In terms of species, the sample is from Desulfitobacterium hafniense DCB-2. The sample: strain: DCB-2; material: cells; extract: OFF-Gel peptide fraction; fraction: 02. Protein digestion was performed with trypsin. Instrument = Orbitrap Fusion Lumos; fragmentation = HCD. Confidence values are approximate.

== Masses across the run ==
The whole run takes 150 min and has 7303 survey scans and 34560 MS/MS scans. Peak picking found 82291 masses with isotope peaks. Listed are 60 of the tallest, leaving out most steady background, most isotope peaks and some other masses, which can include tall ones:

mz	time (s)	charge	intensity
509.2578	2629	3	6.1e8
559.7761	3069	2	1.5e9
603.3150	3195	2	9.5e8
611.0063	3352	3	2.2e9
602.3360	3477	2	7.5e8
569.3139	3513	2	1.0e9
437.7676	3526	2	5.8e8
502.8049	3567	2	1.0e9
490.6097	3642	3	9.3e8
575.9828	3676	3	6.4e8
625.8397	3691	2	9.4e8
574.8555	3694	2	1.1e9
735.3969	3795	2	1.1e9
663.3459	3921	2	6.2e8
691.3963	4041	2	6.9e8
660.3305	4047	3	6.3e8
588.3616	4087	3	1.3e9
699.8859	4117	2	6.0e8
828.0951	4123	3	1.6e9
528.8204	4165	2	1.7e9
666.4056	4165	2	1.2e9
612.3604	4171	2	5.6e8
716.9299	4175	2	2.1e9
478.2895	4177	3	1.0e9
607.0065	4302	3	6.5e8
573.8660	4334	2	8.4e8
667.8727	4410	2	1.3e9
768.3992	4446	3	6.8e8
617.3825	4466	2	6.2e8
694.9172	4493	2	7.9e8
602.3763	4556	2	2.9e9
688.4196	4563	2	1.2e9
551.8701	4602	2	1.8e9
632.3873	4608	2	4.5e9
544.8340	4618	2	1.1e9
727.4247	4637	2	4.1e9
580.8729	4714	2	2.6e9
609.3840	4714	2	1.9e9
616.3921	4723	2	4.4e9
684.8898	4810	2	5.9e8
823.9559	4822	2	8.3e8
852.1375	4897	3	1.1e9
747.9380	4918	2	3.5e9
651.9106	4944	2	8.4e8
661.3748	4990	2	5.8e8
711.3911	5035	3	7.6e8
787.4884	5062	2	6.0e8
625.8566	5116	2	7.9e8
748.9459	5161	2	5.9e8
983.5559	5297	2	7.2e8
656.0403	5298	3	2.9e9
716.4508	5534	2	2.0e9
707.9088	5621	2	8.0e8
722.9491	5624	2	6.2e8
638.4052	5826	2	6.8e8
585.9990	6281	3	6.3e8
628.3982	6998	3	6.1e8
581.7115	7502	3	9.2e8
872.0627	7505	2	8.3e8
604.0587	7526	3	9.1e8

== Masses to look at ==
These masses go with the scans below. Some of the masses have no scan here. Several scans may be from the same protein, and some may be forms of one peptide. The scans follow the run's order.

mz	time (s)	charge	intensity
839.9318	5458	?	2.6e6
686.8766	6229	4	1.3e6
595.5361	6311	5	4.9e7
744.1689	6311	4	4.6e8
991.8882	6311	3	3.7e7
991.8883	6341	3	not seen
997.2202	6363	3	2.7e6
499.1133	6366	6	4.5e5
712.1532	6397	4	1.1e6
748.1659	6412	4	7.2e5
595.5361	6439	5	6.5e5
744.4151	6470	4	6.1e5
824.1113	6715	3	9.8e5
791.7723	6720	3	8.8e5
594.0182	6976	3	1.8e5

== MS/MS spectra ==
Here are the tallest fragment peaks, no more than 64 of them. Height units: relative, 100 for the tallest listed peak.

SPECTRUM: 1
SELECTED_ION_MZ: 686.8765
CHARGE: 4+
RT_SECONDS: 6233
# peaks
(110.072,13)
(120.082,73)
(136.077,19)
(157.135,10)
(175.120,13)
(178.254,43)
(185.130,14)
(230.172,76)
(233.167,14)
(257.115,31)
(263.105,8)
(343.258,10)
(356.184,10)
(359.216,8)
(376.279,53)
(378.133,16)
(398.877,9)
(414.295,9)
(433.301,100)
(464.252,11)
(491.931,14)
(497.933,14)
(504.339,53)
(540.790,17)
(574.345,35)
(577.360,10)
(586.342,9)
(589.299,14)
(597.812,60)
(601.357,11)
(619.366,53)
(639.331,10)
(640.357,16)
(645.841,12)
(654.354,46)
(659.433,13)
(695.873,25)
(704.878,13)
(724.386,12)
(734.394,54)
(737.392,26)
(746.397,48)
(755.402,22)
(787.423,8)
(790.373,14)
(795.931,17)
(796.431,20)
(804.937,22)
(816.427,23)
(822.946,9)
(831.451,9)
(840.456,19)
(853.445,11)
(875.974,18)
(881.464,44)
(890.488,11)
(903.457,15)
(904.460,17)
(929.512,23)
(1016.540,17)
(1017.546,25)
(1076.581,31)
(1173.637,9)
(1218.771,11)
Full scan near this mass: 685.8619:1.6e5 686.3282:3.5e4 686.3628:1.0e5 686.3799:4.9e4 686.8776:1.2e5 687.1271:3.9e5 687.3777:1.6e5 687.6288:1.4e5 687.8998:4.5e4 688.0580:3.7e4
Interpreted peaks: 110.072 [immonium H]; 120.082 [immonium F]; 157.135 [internal AL-CO]; 185.130 [internal AL]; 230.172 [intact tag]; 263.105 [internal FD]; 376.279 [y1]; 378.133 [internal FDD]; 398.877 [b8^3+]; 433.301 [y2]; 504.339 [y3]; 540.790 [b7^2+]; 589.299 [b8-NH3^2+]; 597.812 [b8^2+]; 601.357 [b3]; 619.366 [y4]; 645.841 [b9-NH3^2+]; 654.354 [b9^2+]; 695.873 [b10-H2O^2+]; 704.878 [b10^2+]; 734.394 [y5]; 746.397 [b11-H2O^2+]; 755.402 [b11^2+]; 795.931 [b12-H2O^2+]; 796.431 [b12-NH3^2+]; 804.937 [b12^2+]; 831.451 [b13-H2O^2+]; 840.456 [b13^2+]; 853.445 [b5]; 875.974 [b14^2+]; 881.464 [y6]
ID: QK[+229.1629]DHDNLNITTVAALFDDAGK[+229.1629] 98%
Source protein: Peptidoglycan-binding LysM (Dhaf_2242, B8FSR2)

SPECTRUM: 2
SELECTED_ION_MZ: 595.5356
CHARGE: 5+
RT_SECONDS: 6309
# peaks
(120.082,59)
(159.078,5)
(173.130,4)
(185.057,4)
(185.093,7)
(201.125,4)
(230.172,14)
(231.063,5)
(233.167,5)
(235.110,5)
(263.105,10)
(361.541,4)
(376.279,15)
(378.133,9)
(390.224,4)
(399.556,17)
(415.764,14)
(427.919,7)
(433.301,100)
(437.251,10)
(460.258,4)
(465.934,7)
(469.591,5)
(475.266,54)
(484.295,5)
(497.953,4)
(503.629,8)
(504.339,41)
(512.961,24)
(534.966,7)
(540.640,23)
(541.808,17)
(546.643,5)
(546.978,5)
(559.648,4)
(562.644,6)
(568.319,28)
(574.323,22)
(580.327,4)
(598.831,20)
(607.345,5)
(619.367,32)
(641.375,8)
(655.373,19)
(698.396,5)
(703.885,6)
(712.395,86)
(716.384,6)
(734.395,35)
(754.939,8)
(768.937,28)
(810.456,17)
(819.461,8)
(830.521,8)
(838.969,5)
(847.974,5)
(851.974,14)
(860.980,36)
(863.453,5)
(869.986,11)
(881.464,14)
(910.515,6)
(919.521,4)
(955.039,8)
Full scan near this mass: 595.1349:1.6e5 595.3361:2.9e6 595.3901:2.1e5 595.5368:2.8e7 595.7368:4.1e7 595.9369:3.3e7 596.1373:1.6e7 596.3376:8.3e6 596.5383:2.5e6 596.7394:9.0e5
Compared with scan 1, this peptide measures about 229.16 Da heavier. The peaks in common include scan 1's y1, y2, y3, y4, y5 and y6. Shifted by that mass, divided by the ion's charge: scan 1's b3 to 830.521, b7^2+ to 655.373, b8^2+ to 712.395, b8^3+ to 475.266, b9^2+ to 768.937.
Interpreted peaks: 120.082 [immonium F]; 173.130 [internal TV-CO]; 201.125 [internal TV]; 230.172 [intact tag]; 231.063 [internal DD]; 235.110 [internal FD-CO]; 263.105 [internal FD]; 361.541 [b5^3+]; 376.279 [y1]; 378.133 [internal FDD]; 399.556 [b6^3+]; 415.764 [b3^2+]; 433.301 [y2]; 437.251 [b7^3+]; 475.266 [b8^3+]; 484.295 [b4^2+]; 504.339 [y3]; 512.961 [b9^3+]; 541.808 [b5^2+]; 546.643 [b10^3+]; 546.978 [b10^3+ 13C]; 580.327 [b11^3+]; 598.831 [b6^2+]; 619.367 [y4]; 655.373 [b7^2+]; 698.396 [b15^3+]; 703.885 [b8-NH3^2+]; 712.395 [b8^2+]; 716.384 [y5-H2O]; 734.395 [y5]; 768.937 [b9^2+]; 810.456 [b10-H2O^2+]; 819.461 [b10^2+]; 830.521 [b3]; 860.980 [b11-H2O^2+]; 863.453 [y6-H2O]; 869.986 [b11^2+]; 881.464 [y6]; 910.515 [b12-H2O^2+]; 919.521 [b12^2+]; 955.039 [b13^2+]
ID: [+229.1629]-QK[+229.1629]DHDNLNITTVAALFDDAGK[+229.1629] 99%
Source protein: Peptidoglycan-binding LysM (Dhaf_2242, B8FSR2)

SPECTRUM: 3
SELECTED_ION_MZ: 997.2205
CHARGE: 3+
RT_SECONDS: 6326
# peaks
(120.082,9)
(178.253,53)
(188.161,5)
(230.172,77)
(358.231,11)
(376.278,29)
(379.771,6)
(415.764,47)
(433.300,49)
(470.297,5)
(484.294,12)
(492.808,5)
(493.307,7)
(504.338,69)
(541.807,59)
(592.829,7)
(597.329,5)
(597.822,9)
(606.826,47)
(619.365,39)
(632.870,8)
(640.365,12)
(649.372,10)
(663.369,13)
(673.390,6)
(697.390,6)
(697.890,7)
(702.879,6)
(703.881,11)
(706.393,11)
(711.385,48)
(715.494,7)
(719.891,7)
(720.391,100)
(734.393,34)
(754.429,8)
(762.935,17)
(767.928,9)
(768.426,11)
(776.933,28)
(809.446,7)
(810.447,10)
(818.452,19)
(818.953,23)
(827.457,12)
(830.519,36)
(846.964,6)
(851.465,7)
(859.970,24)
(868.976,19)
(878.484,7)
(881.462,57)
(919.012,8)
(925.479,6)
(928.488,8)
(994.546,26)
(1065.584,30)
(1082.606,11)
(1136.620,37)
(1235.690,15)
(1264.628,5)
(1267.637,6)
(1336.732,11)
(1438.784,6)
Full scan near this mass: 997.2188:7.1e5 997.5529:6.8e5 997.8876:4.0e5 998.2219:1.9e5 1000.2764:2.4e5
Interpreted peaks: -
ID: no peptide assigned

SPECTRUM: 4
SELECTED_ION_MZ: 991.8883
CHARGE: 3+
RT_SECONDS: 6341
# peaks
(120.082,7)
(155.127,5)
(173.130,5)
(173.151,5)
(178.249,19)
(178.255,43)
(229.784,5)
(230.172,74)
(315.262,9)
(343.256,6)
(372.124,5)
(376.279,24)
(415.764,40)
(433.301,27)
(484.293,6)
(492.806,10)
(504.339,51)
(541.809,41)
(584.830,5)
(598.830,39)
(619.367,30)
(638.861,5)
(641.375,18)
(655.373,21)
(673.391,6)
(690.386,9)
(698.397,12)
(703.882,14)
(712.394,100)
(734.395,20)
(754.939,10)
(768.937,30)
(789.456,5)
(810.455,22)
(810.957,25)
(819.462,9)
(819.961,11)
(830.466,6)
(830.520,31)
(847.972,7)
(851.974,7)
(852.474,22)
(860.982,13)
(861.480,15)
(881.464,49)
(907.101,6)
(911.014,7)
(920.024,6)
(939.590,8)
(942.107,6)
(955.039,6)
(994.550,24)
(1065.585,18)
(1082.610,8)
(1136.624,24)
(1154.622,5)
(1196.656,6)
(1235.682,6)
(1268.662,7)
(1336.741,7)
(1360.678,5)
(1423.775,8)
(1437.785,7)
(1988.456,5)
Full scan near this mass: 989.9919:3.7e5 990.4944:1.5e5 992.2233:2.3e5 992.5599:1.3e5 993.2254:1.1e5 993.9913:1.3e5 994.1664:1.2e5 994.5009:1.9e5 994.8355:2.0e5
The same neutral mass as scan 2, at another charge. Shared peaks include scan 2's b10^2+, b13^2+, y1, y2, y3, y4, y5 and y6.
Interpreted peaks: 120.082 [immonium F]; 230.172 [intact tag]; 376.279 [y1]; 415.764 [b3^2+]; 433.301 [y2]; 484.293 [b4^2+]; 504.339 [y3]; 541.809 [b5^2+]; 598.830 [b6^2+]; 619.367 [y4]; 655.373 [b7^2+]; 703.882 [b8-NH3^2+]; 712.394 [b8^2+]; 734.395 [y5]; 768.937 [b9^2+]; 810.455 [b10-H2O^2+]; 810.957 [b10-H2O^2+ 13C]; 819.462 [b10^2+]; 819.961 [b10^2+ 13C]; 830.520 [b3]; 860.982 [b11-H2O^2+]; 861.480 [b11-NH3^2+]; 881.464 [y6]; 911.014 [b12-NH3^2+]; 955.039 [b13^2+]; 994.550 [y7]; 1065.585 [y8]; 1082.610 [b5]; 1136.624 [y9]; 1196.656 [b6]; 1235.682 [y10]; 1336.741 [y11]; 1423.775 [b8]; 1437.785 [y12]
ID: [+229.1629]-QK[+229.1629]DHDNLNITTVAALFDDAGK[+229.1629] 99%
Source protein: Peptidoglycan-binding LysM (Dhaf_2242, B8FSR2)

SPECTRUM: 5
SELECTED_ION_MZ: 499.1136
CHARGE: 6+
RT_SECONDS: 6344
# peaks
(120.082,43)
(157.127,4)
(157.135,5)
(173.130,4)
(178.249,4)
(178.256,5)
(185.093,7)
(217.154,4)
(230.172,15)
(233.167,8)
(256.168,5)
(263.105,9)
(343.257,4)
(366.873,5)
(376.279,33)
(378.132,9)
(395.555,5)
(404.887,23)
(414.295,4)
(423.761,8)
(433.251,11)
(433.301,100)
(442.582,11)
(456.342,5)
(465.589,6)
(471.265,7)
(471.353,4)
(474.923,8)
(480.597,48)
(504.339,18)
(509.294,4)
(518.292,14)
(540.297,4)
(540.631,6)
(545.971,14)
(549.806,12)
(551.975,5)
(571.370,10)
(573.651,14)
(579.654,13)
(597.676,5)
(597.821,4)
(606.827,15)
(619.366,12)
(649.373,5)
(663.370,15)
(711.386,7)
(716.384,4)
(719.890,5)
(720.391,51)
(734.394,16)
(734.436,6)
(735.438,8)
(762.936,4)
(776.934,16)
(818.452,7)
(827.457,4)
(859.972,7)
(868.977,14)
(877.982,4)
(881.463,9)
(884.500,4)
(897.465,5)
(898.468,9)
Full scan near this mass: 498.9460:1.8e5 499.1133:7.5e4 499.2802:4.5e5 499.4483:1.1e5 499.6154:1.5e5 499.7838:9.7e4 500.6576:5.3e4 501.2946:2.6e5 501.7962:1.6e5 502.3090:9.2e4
Compared with scan 4, this peptide measures about 15.99 Da heavier. Recurring here: that scan's y1, y2, y3, y4, y5 and y6. Moved by the same mass, divided by the ion's charge: that scan's b5^2+ to 549.806, b6^2+ to 606.827, b7^2+ to 663.370, b8^2+ to 720.391, b9^2+ to 776.934.
Interpreted peaks: 120.082 [immonium F]; 217.154 [y2^2+]; 230.172 [intact tag]; 256.168 [internal AAL]; 263.105 [internal FD]; 366.873 [b5^3+]; 376.279 [y1]; 378.132 [internal FDD]; 404.887 [b6^3+]; 433.301 [y2]; 442.582 [b7^3+]; 480.597 [b8^3+]; 504.339 [y3]; 518.292 [b9^3+]; 549.806 [b5^2+]; 551.975 [b10^3+]; 597.821 [b6-H2O^2+]; 606.827 [b6^2+]; 619.366 [y4]; 663.370 [b7^2+]; 711.386 [b8-H2O^2+]; 716.384 [y5-H2O]; 720.391 [b8^2+]; 734.394 [y5]; 776.934 [b9^2+]; 818.452 [b10-H2O^2+]; 827.457 [b10^2+]; 868.977 [b11-H2O^2+]; 877.982 [b11^2+]; 881.463 [y6]
ID: [+229.1629]-QK[+229.1629]DH[+15.9949]DNLNITTVAALFDDAGK[+229.1629] 60%
Source protein: Peptidoglycan-binding LysM (Dhaf_2242, B8FSR2), if the peptide is right

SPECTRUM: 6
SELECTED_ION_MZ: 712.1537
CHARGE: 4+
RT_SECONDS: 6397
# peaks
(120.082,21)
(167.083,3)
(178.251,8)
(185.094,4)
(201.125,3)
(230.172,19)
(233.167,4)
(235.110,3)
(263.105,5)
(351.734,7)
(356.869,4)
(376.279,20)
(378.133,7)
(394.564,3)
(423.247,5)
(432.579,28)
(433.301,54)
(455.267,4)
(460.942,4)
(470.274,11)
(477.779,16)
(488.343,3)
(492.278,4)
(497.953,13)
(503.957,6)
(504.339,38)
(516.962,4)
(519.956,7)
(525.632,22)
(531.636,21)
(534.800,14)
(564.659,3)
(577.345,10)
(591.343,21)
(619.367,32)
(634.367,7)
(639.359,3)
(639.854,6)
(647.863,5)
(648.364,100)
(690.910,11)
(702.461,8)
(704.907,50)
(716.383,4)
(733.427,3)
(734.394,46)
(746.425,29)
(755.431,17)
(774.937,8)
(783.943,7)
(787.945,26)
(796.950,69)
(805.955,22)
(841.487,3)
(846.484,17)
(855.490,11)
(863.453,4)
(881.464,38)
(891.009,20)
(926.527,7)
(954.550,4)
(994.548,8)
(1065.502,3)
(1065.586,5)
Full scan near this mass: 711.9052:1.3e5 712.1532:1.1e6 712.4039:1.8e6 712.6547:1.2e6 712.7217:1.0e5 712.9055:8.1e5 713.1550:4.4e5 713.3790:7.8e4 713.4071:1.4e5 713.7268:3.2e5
Relative to scan 1, the neutral mass is about 101.11 Da heavier. Shared peaks include scan 1's y1, y2, y3, y4, y5 and y6. Shifted by that mass, divided by the ion's charge: scan 1's b3 to 702.461 (b2 here), b5 to 954.550 (b4 here), b7^2+ to 591.343 (b6^2+ here), b8^2+ to 648.364 (b7^2+ here), b8^3+ to 432.579 (b7^3+ here).
Interpreted peaks: 120.082 [immonium F]; 201.125 [internal TV]; 230.172 [intact tag]; 235.110 [internal FD-CO]; 263.105 [internal FD]; 351.734 [b2^2+]; 356.869 [b5^3+]; 376.279 [y1]; 378.133 [internal FDD]; 394.564 [b6^3+]; 432.579 [b7^3+]; 433.301 [y2]; 455.267 [internal NLNI]; 470.274 [b8^3+]; 477.779 [b4^2+]; 503.957 [b9^3+]; 504.339 [y3]; 534.800 [b5^2+]; 591.343 [b6^2+]; 619.367 [y4]; 639.359 [b7-H2O^2+]; 639.854 [b7-NH3^2+]; 648.364 [b7^2+]; 702.461 [b2]; 704.907 [b8^2+]; 716.383 [y5-H2O]; 734.394 [y5]; 746.425 [b9-H2O^2+]; 755.431 [b9^2+]; 796.950 [b10-H2O^2+]; 805.955 [b10^2+]; 846.484 [b11-H2O^2+]; 855.490 [b11^2+]; 863.453 [y6-H2O]; 881.464 [y6]; 891.009 [b12^2+]; 926.527 [b13^2+]; 954.550 [b4]; 994.548 [y7]; 1065.586 [y8]
ID: [+229.1629]-K[+229.1629]DHDNLNITTVAALFDDAGK[+229.1629] 99%
Source protein: Peptidoglycan-binding LysM (Dhaf_2242, B8FSR2)

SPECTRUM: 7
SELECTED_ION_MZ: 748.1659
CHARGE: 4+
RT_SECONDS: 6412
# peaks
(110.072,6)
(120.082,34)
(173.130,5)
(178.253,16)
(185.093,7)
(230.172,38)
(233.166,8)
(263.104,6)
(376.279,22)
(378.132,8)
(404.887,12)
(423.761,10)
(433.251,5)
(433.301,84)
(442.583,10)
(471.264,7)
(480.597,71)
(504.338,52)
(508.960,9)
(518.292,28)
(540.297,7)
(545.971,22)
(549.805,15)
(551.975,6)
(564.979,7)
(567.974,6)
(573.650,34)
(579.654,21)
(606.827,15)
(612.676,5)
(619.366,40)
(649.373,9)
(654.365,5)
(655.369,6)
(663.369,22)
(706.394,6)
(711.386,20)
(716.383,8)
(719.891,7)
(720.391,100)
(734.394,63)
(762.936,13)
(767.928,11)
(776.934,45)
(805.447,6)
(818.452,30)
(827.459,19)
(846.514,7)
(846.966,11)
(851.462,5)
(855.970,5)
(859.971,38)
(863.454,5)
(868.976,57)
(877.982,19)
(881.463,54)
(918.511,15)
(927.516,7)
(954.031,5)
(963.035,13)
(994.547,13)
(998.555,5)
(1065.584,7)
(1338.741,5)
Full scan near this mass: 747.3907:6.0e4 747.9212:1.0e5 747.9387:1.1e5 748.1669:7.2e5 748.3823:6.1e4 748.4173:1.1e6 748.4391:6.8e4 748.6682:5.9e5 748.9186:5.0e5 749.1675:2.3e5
Interpreted peaks: -
ID: no peptide assigned

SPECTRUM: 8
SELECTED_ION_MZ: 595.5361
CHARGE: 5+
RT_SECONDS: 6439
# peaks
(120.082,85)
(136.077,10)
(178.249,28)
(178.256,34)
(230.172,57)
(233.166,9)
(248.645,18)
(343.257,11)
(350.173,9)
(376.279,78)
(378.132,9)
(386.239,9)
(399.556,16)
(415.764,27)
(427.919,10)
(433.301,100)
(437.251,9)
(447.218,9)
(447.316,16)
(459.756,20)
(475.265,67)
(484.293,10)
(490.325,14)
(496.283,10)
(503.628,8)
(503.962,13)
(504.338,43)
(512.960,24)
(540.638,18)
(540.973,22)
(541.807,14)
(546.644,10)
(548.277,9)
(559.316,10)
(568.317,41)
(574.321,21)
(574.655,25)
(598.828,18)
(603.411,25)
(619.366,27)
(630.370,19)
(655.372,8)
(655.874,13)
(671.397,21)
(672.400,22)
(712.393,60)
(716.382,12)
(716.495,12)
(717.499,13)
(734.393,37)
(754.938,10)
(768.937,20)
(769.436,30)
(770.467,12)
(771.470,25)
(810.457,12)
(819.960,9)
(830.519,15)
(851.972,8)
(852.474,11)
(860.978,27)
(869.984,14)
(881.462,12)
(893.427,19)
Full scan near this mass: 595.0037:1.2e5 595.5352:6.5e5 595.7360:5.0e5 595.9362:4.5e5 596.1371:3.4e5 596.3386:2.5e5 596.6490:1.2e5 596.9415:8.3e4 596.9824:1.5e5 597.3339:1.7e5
Same neutral mass as scan 4, in a different charge state, but 2 min later. The peaks in common include scan 4's b8^2+, b9^2+, y1, y2, y3, y4, y5 and y6.
Interpreted peaks: 120.082 [immonium F]; 230.172 [intact tag]; 376.279 [y1]; 378.132 [internal FDD]; 399.556 [b6^3+]; 415.764 [b3^2+]; 433.301 [y2]; 437.251 [b7^3+]; 475.265 [b8^3+]; 484.293 [b4^2+]; 504.338 [y3]; 512.960 [b9^3+]; 541.807 [b5^2+]; 546.644 [b10^3+]; 598.828 [b6^2+]; 619.366 [y4]; 655.372 [b7^2+]; 655.874 [b7^2+ 13C]; 712.393 [b8^2+]; 716.382 [y5-H2O]; 734.393 [y5]; 768.937 [b9^2+]; 769.436 [b9^2+ 13C]; 810.457 [b10-H2O^2+]; 830.519 [b3]; 860.978 [b11-H2O^2+]; 869.984 [b11^2+]; 881.462 [y6]
ID: [+229.1629]-QK[+229.1629]DHDNLNITTVAALFDDAGK[+229.1629] 99%
Source protein: Peptidoglycan-binding LysM (Dhaf_2242, B8FSR2)

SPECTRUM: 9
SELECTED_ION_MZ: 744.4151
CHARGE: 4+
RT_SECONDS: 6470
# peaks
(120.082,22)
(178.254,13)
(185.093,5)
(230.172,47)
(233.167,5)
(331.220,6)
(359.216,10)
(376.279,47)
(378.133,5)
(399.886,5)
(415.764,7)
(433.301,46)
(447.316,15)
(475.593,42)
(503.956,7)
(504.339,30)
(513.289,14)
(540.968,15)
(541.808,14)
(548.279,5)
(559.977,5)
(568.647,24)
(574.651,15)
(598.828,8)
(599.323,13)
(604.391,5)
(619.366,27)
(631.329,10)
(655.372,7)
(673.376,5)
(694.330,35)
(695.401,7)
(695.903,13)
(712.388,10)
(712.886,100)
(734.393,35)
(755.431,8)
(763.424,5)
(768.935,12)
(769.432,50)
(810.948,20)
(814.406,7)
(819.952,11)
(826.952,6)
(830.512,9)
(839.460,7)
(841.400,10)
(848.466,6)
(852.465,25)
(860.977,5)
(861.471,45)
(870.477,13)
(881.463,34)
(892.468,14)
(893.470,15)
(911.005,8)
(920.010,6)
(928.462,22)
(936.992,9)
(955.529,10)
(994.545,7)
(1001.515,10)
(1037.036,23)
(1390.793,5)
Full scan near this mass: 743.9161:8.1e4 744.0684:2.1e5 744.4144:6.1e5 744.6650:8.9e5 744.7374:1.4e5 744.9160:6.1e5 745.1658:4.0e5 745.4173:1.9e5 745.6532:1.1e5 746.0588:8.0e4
Compared with scan 8, this peptide measures about 0.99 Da heavier. Recurring here: that scan's b6^2+, b7^2+, y1, y2, y3, y4, y5 and y6. Shifted by that mass, divided by the ion's charge: that scan's b8^2+ to 712.886, b8^3+ to 475.593, b9^2+ to 769.432, b9^3+ to 513.289, b11^2+ to 870.477.
Interpreted peaks: 120.082 [immonium F]; 230.172 [intact tag]; 376.279 [y1]; 378.133 [internal FDD]; 415.764 [b3^2+]; 433.301 [y2]; 475.593 [b8^3+]; 504.339 [y3]; 513.289 [b9^3+]; 541.808 [b5^2+]; 598.828 [b6^2+]; 619.366 [y4]; 655.372 [b7^2+]; 712.886 [b8^2+]; 734.393 [y5]; 769.432 [b9^2+]; 810.948 [b10-H2O^2+]; 819.952 [b10^2+]; 830.512 [b3]; 861.471 [b11-H2O^2+]; 870.477 [b11^2+]; 881.463 [y6]; 911.005 [b12-H2O^2+]; 920.010 [b12^2+]; 955.529 [b13^2+]; 994.545 [y7]
ID: [+229.1629]-QK[+229.1629]DHDNLN[+0.9840]ITTVAALFDDAGK[+229.1629] 80%; or [+229.1629]-QK[+229.1629]DHDN[+0.9840]LNITTVAALFDDAGK[+229.1629] 15%
Too few site-determining ions to place the modification firmly.
Source protein: Peptidoglycan-binding LysM (Dhaf_2242, B8FSR2)

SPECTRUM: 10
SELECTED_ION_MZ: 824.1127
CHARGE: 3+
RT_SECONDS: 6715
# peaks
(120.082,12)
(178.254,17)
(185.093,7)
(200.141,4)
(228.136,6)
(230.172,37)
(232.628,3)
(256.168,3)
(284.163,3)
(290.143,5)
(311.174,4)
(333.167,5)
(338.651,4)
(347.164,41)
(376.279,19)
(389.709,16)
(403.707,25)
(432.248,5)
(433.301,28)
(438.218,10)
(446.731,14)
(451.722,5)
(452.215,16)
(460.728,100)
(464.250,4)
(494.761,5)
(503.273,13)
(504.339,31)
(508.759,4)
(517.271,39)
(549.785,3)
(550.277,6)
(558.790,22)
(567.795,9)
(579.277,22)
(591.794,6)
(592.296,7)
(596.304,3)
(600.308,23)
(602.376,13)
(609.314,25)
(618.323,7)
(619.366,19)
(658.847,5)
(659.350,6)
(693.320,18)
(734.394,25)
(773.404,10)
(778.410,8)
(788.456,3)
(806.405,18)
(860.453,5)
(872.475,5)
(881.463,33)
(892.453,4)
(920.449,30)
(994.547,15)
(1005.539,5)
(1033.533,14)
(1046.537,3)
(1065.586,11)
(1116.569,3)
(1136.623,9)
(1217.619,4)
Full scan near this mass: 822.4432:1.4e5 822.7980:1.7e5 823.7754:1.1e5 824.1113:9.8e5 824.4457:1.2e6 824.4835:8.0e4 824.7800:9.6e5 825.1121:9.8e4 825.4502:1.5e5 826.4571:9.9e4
Relative to scan 1, the neutral mass is about 274.16 Da lighter. Shared peaks include that scan's y1, y2, y3, y4, y5 and y6. Moved by the same mass, divided by the ion's charge: scan 1's b5 to 579.277 (b3 here), b7^2+ to 403.707 (b5^2+ here), b8^2+ to 460.728 (b6^2+ here), b9^2+ to 517.271 (b7^2+ here), b10^2+ to 567.795 (b8^2+ here).
Interpreted peaks: 120.082 [immonium F]; 200.141 [internal NL-CO]; 228.136 [internal NL]; 230.172 [intact tag]; 232.628 [b2^2+]; 256.168 [internal AAL]; 290.143 [b3^2+]; 338.651 [b4-NH3^2+]; 347.164 [b4^2+]; 376.279 [y1]; 403.707 [b5^2+]; 433.301 [y2]; 451.722 [b6-H2O^2+]; 452.215 [b6-NH3^2+]; 460.728 [b6^2+]; 464.250 [b2]; 504.339 [y3]; 508.759 [b7-NH3^2+]; 517.271 [b7^2+]; 558.790 [b8-H2O^2+]; 567.795 [b8^2+]; 579.277 [b3]; 609.314 [b9-H2O^2+]; 618.323 [b9^2+]; 619.366 [y4]; 658.847 [b10-H2O^2+]; 659.350 [b10-H2O^2+ 13C]; 693.320 [b4]; 734.394 [y5]; 778.410 [a5]; 806.405 [b5]; 860.453 [b14-NH3^2+]; 881.463 [y6]; 892.453 [a6]; 920.449 [b6]; 994.547 [y7]; 1005.539 [a7]; 1033.533 [b7]; 1065.586 [y8]; 1116.569 [b8-H2O]; 1136.623 [y9]; 1217.619 [b9-H2O]
ID: [+229.1629]-D[-18.0106]HDNLNITTVAALFDDAGK[+229.1629] 85%
Source protein: Peptidoglycan-binding LysM (Dhaf_2242, B8FSR2)

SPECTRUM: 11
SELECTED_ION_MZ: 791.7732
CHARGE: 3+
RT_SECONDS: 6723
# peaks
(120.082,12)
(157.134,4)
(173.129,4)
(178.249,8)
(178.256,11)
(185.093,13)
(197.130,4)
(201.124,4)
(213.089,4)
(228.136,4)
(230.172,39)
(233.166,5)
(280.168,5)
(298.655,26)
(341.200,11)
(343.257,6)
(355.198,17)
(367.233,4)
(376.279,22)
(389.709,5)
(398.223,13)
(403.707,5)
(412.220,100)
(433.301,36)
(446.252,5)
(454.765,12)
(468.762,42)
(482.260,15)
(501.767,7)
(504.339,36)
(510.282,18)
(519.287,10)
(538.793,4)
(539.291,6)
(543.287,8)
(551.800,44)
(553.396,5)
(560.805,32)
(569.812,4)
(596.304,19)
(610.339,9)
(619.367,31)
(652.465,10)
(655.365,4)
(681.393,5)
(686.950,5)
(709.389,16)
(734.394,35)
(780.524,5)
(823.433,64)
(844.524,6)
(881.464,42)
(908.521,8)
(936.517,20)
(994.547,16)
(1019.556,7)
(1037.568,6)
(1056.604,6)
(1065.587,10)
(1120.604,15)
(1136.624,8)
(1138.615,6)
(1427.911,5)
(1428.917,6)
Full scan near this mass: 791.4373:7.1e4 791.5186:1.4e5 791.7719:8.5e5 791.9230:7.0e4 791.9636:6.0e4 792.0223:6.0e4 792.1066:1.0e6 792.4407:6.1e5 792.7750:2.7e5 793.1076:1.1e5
Against scan 1, this peptide measures about 371.18 Da lighter. Recurring here: that scan's y1, y2, y3, y4, y5 and y6. Shifted by that mass, divided by the ion's charge: that scan's b5 to 482.260 (b2 here), b7^2+ to 355.198 (b4^2+ here), b8^2+ to 412.220 (b5^2+ here), b9^2+ to 468.762 (b6^2+ here), b10^2+ to 519.287 (b7^2+ here).
Interpreted peaks: 120.082 [immonium F]; 173.129 [internal TV-CO]; 201.124 [internal TV]; 228.136 [internal NL]; 230.172 [intact tag]; 298.655 [b3^2+]; 355.198 [b4^2+]; 367.233 [b1]; 376.279 [y1]; 403.707 [b5-NH3^2+]; 412.220 [b5^2+]; 433.301 [y2]; 468.762 [b6^2+]; 482.260 [b2]; 504.339 [y3]; 510.282 [b7-H2O^2+]; 519.287 [b7^2+]; 560.805 [b8-H2O^2+]; 569.812 [b8^2+]; 596.304 [b3]; 610.339 [b9-H2O^2+]; 619.367 [y4]; 681.393 [a4]; 709.389 [b4]; 734.394 [y5]; 823.433 [b5]; 881.464 [y6]; 908.521 [a6]; 936.517 [b6]; 994.547 [y7]; 1019.556 [b7-H2O]; 1037.568 [b7]; 1065.587 [y8]; 1120.604 [b8-H2O]; 1136.624 [y9]; 1138.615 [b8]
ID: [+229.1629]-HDNLNITTVAALFDDAGK[+229.1629] 99%
Source protein: Peptidoglycan-binding LysM (Dhaf_2242, B8FSR2)

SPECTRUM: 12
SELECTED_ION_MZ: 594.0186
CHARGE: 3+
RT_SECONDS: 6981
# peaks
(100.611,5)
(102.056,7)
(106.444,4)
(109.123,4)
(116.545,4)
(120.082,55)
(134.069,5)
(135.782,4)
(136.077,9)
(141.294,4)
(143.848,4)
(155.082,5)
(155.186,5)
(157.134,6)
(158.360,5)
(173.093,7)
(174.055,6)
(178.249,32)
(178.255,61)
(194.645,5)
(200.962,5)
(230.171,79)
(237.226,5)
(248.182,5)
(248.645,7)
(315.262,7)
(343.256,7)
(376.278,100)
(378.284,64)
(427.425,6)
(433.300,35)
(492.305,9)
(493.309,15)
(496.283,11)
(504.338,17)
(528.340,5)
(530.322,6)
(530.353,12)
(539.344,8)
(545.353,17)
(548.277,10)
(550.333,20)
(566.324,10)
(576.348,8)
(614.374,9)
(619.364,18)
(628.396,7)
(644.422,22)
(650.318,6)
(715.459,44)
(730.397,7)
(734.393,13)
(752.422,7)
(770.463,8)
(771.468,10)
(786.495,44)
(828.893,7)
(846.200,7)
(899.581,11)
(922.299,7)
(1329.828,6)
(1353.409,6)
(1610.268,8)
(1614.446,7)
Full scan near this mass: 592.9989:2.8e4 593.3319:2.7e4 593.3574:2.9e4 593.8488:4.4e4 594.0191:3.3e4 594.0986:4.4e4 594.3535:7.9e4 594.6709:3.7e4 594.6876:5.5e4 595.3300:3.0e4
Against scan 11, the neutral mass is about 593.26 Da lighter. Shared peaks include scan 11's y1, y2, y3, y4 and y5. Shifted by that mass: that scan's b6 to 343.256 (b1 here), b8 to 545.353 (b3 here).
Interpreted peaks: 120.082 [immonium F]; 230.171 [intact tag]; 315.262 [a1]; 343.256 [b1]; 376.278 [y1]; 433.300 [y2]; 504.338 [y3]; 545.353 [b3]; 619.364 [y4]; 644.422 [b4]; 715.459 [b5]; 734.393 [y5]; 786.495 [b6]; 899.581 [b7]
ID: [+229.1629]-ITTVAALFDDAGK[+229.1629] 99%
Source protein: Peptidoglycan-binding LysM (Dhaf_2242, B8FSR2)

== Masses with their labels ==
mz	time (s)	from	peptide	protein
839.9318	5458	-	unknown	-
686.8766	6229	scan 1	QK[+229.1629]DHDNLNITTVAALFDDAGK[+229.1629]	Peptidoglycan-binding LysM (B8FSR2)
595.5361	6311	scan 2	[+229.1629]-QK[+229.1629]DHDNLNITTVAALFDDAGK[+229.1629]	Peptidoglycan-binding LysM (B8FSR2)
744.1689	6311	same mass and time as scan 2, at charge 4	[+229.1629]-QK[+229.1629]DHDNLNITTVAALFDDAGK[+229.1629]	Peptidoglycan-binding LysM (B8FSR2)
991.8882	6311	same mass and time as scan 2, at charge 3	[+229.1629]-QK[+229.1629]DHDNLNITTVAALFDDAGK[+229.1629]	Peptidoglycan-binding LysM (B8FSR2)
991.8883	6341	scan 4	[+229.1629]-QK[+229.1629]DHDNLNITTVAALFDDAGK[+229.1629]	Peptidoglycan-binding LysM (B8FSR2)
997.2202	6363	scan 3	unknown	-
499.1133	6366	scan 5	[+229.1629]-QK[+229.1629]DH[+15.9949]DNLNITTVAALFDDAGK[+229.1629] (uncertain)	Peptidoglycan-binding LysM (B8FSR2), if the peptide is right
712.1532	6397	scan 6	[+229.1629]-K[+229.1629]DHDNLNITTVAALFDDAGK[+229.1629]	Peptidoglycan-binding LysM (B8FSR2)
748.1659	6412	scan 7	unknown	-
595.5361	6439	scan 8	[+229.1629]-QK[+229.1629]DHDNLNITTVAALFDDAGK[+229.1629]	Peptidoglycan-binding LysM (B8FSR2)
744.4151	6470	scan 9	[+229.1629]-QK[+229.1629]DHDNLN[+0.9840]ITTVAALFDDAGK[+229.1629] (site uncertain)	Peptidoglycan-binding LysM (B8FSR2)
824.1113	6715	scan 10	[+229.1629]-D[-18.0106]HDNLNITTVAALFDDAGK[+229.1629]	Peptidoglycan-binding LysM (B8FSR2)
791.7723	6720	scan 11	[+229.1629]-HDNLNITTVAALFDDAGK[+229.1629]	Peptidoglycan-binding LysM (B8FSR2)
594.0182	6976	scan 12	[+229.1629]-ITTVAALFDDAGK[+229.1629]	Peptidoglycan-binding LysM (B8FSR2)

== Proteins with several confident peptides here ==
- Scans 1, 2, 4, 6, 8, 9, 10, 11 and 12: 5 peptides of Peptidoglycan-binding LysM (Dhaf_2242, B8FSR2). These scans cover residues 158-178 of its 334 residues. Scan 5 may belong here too.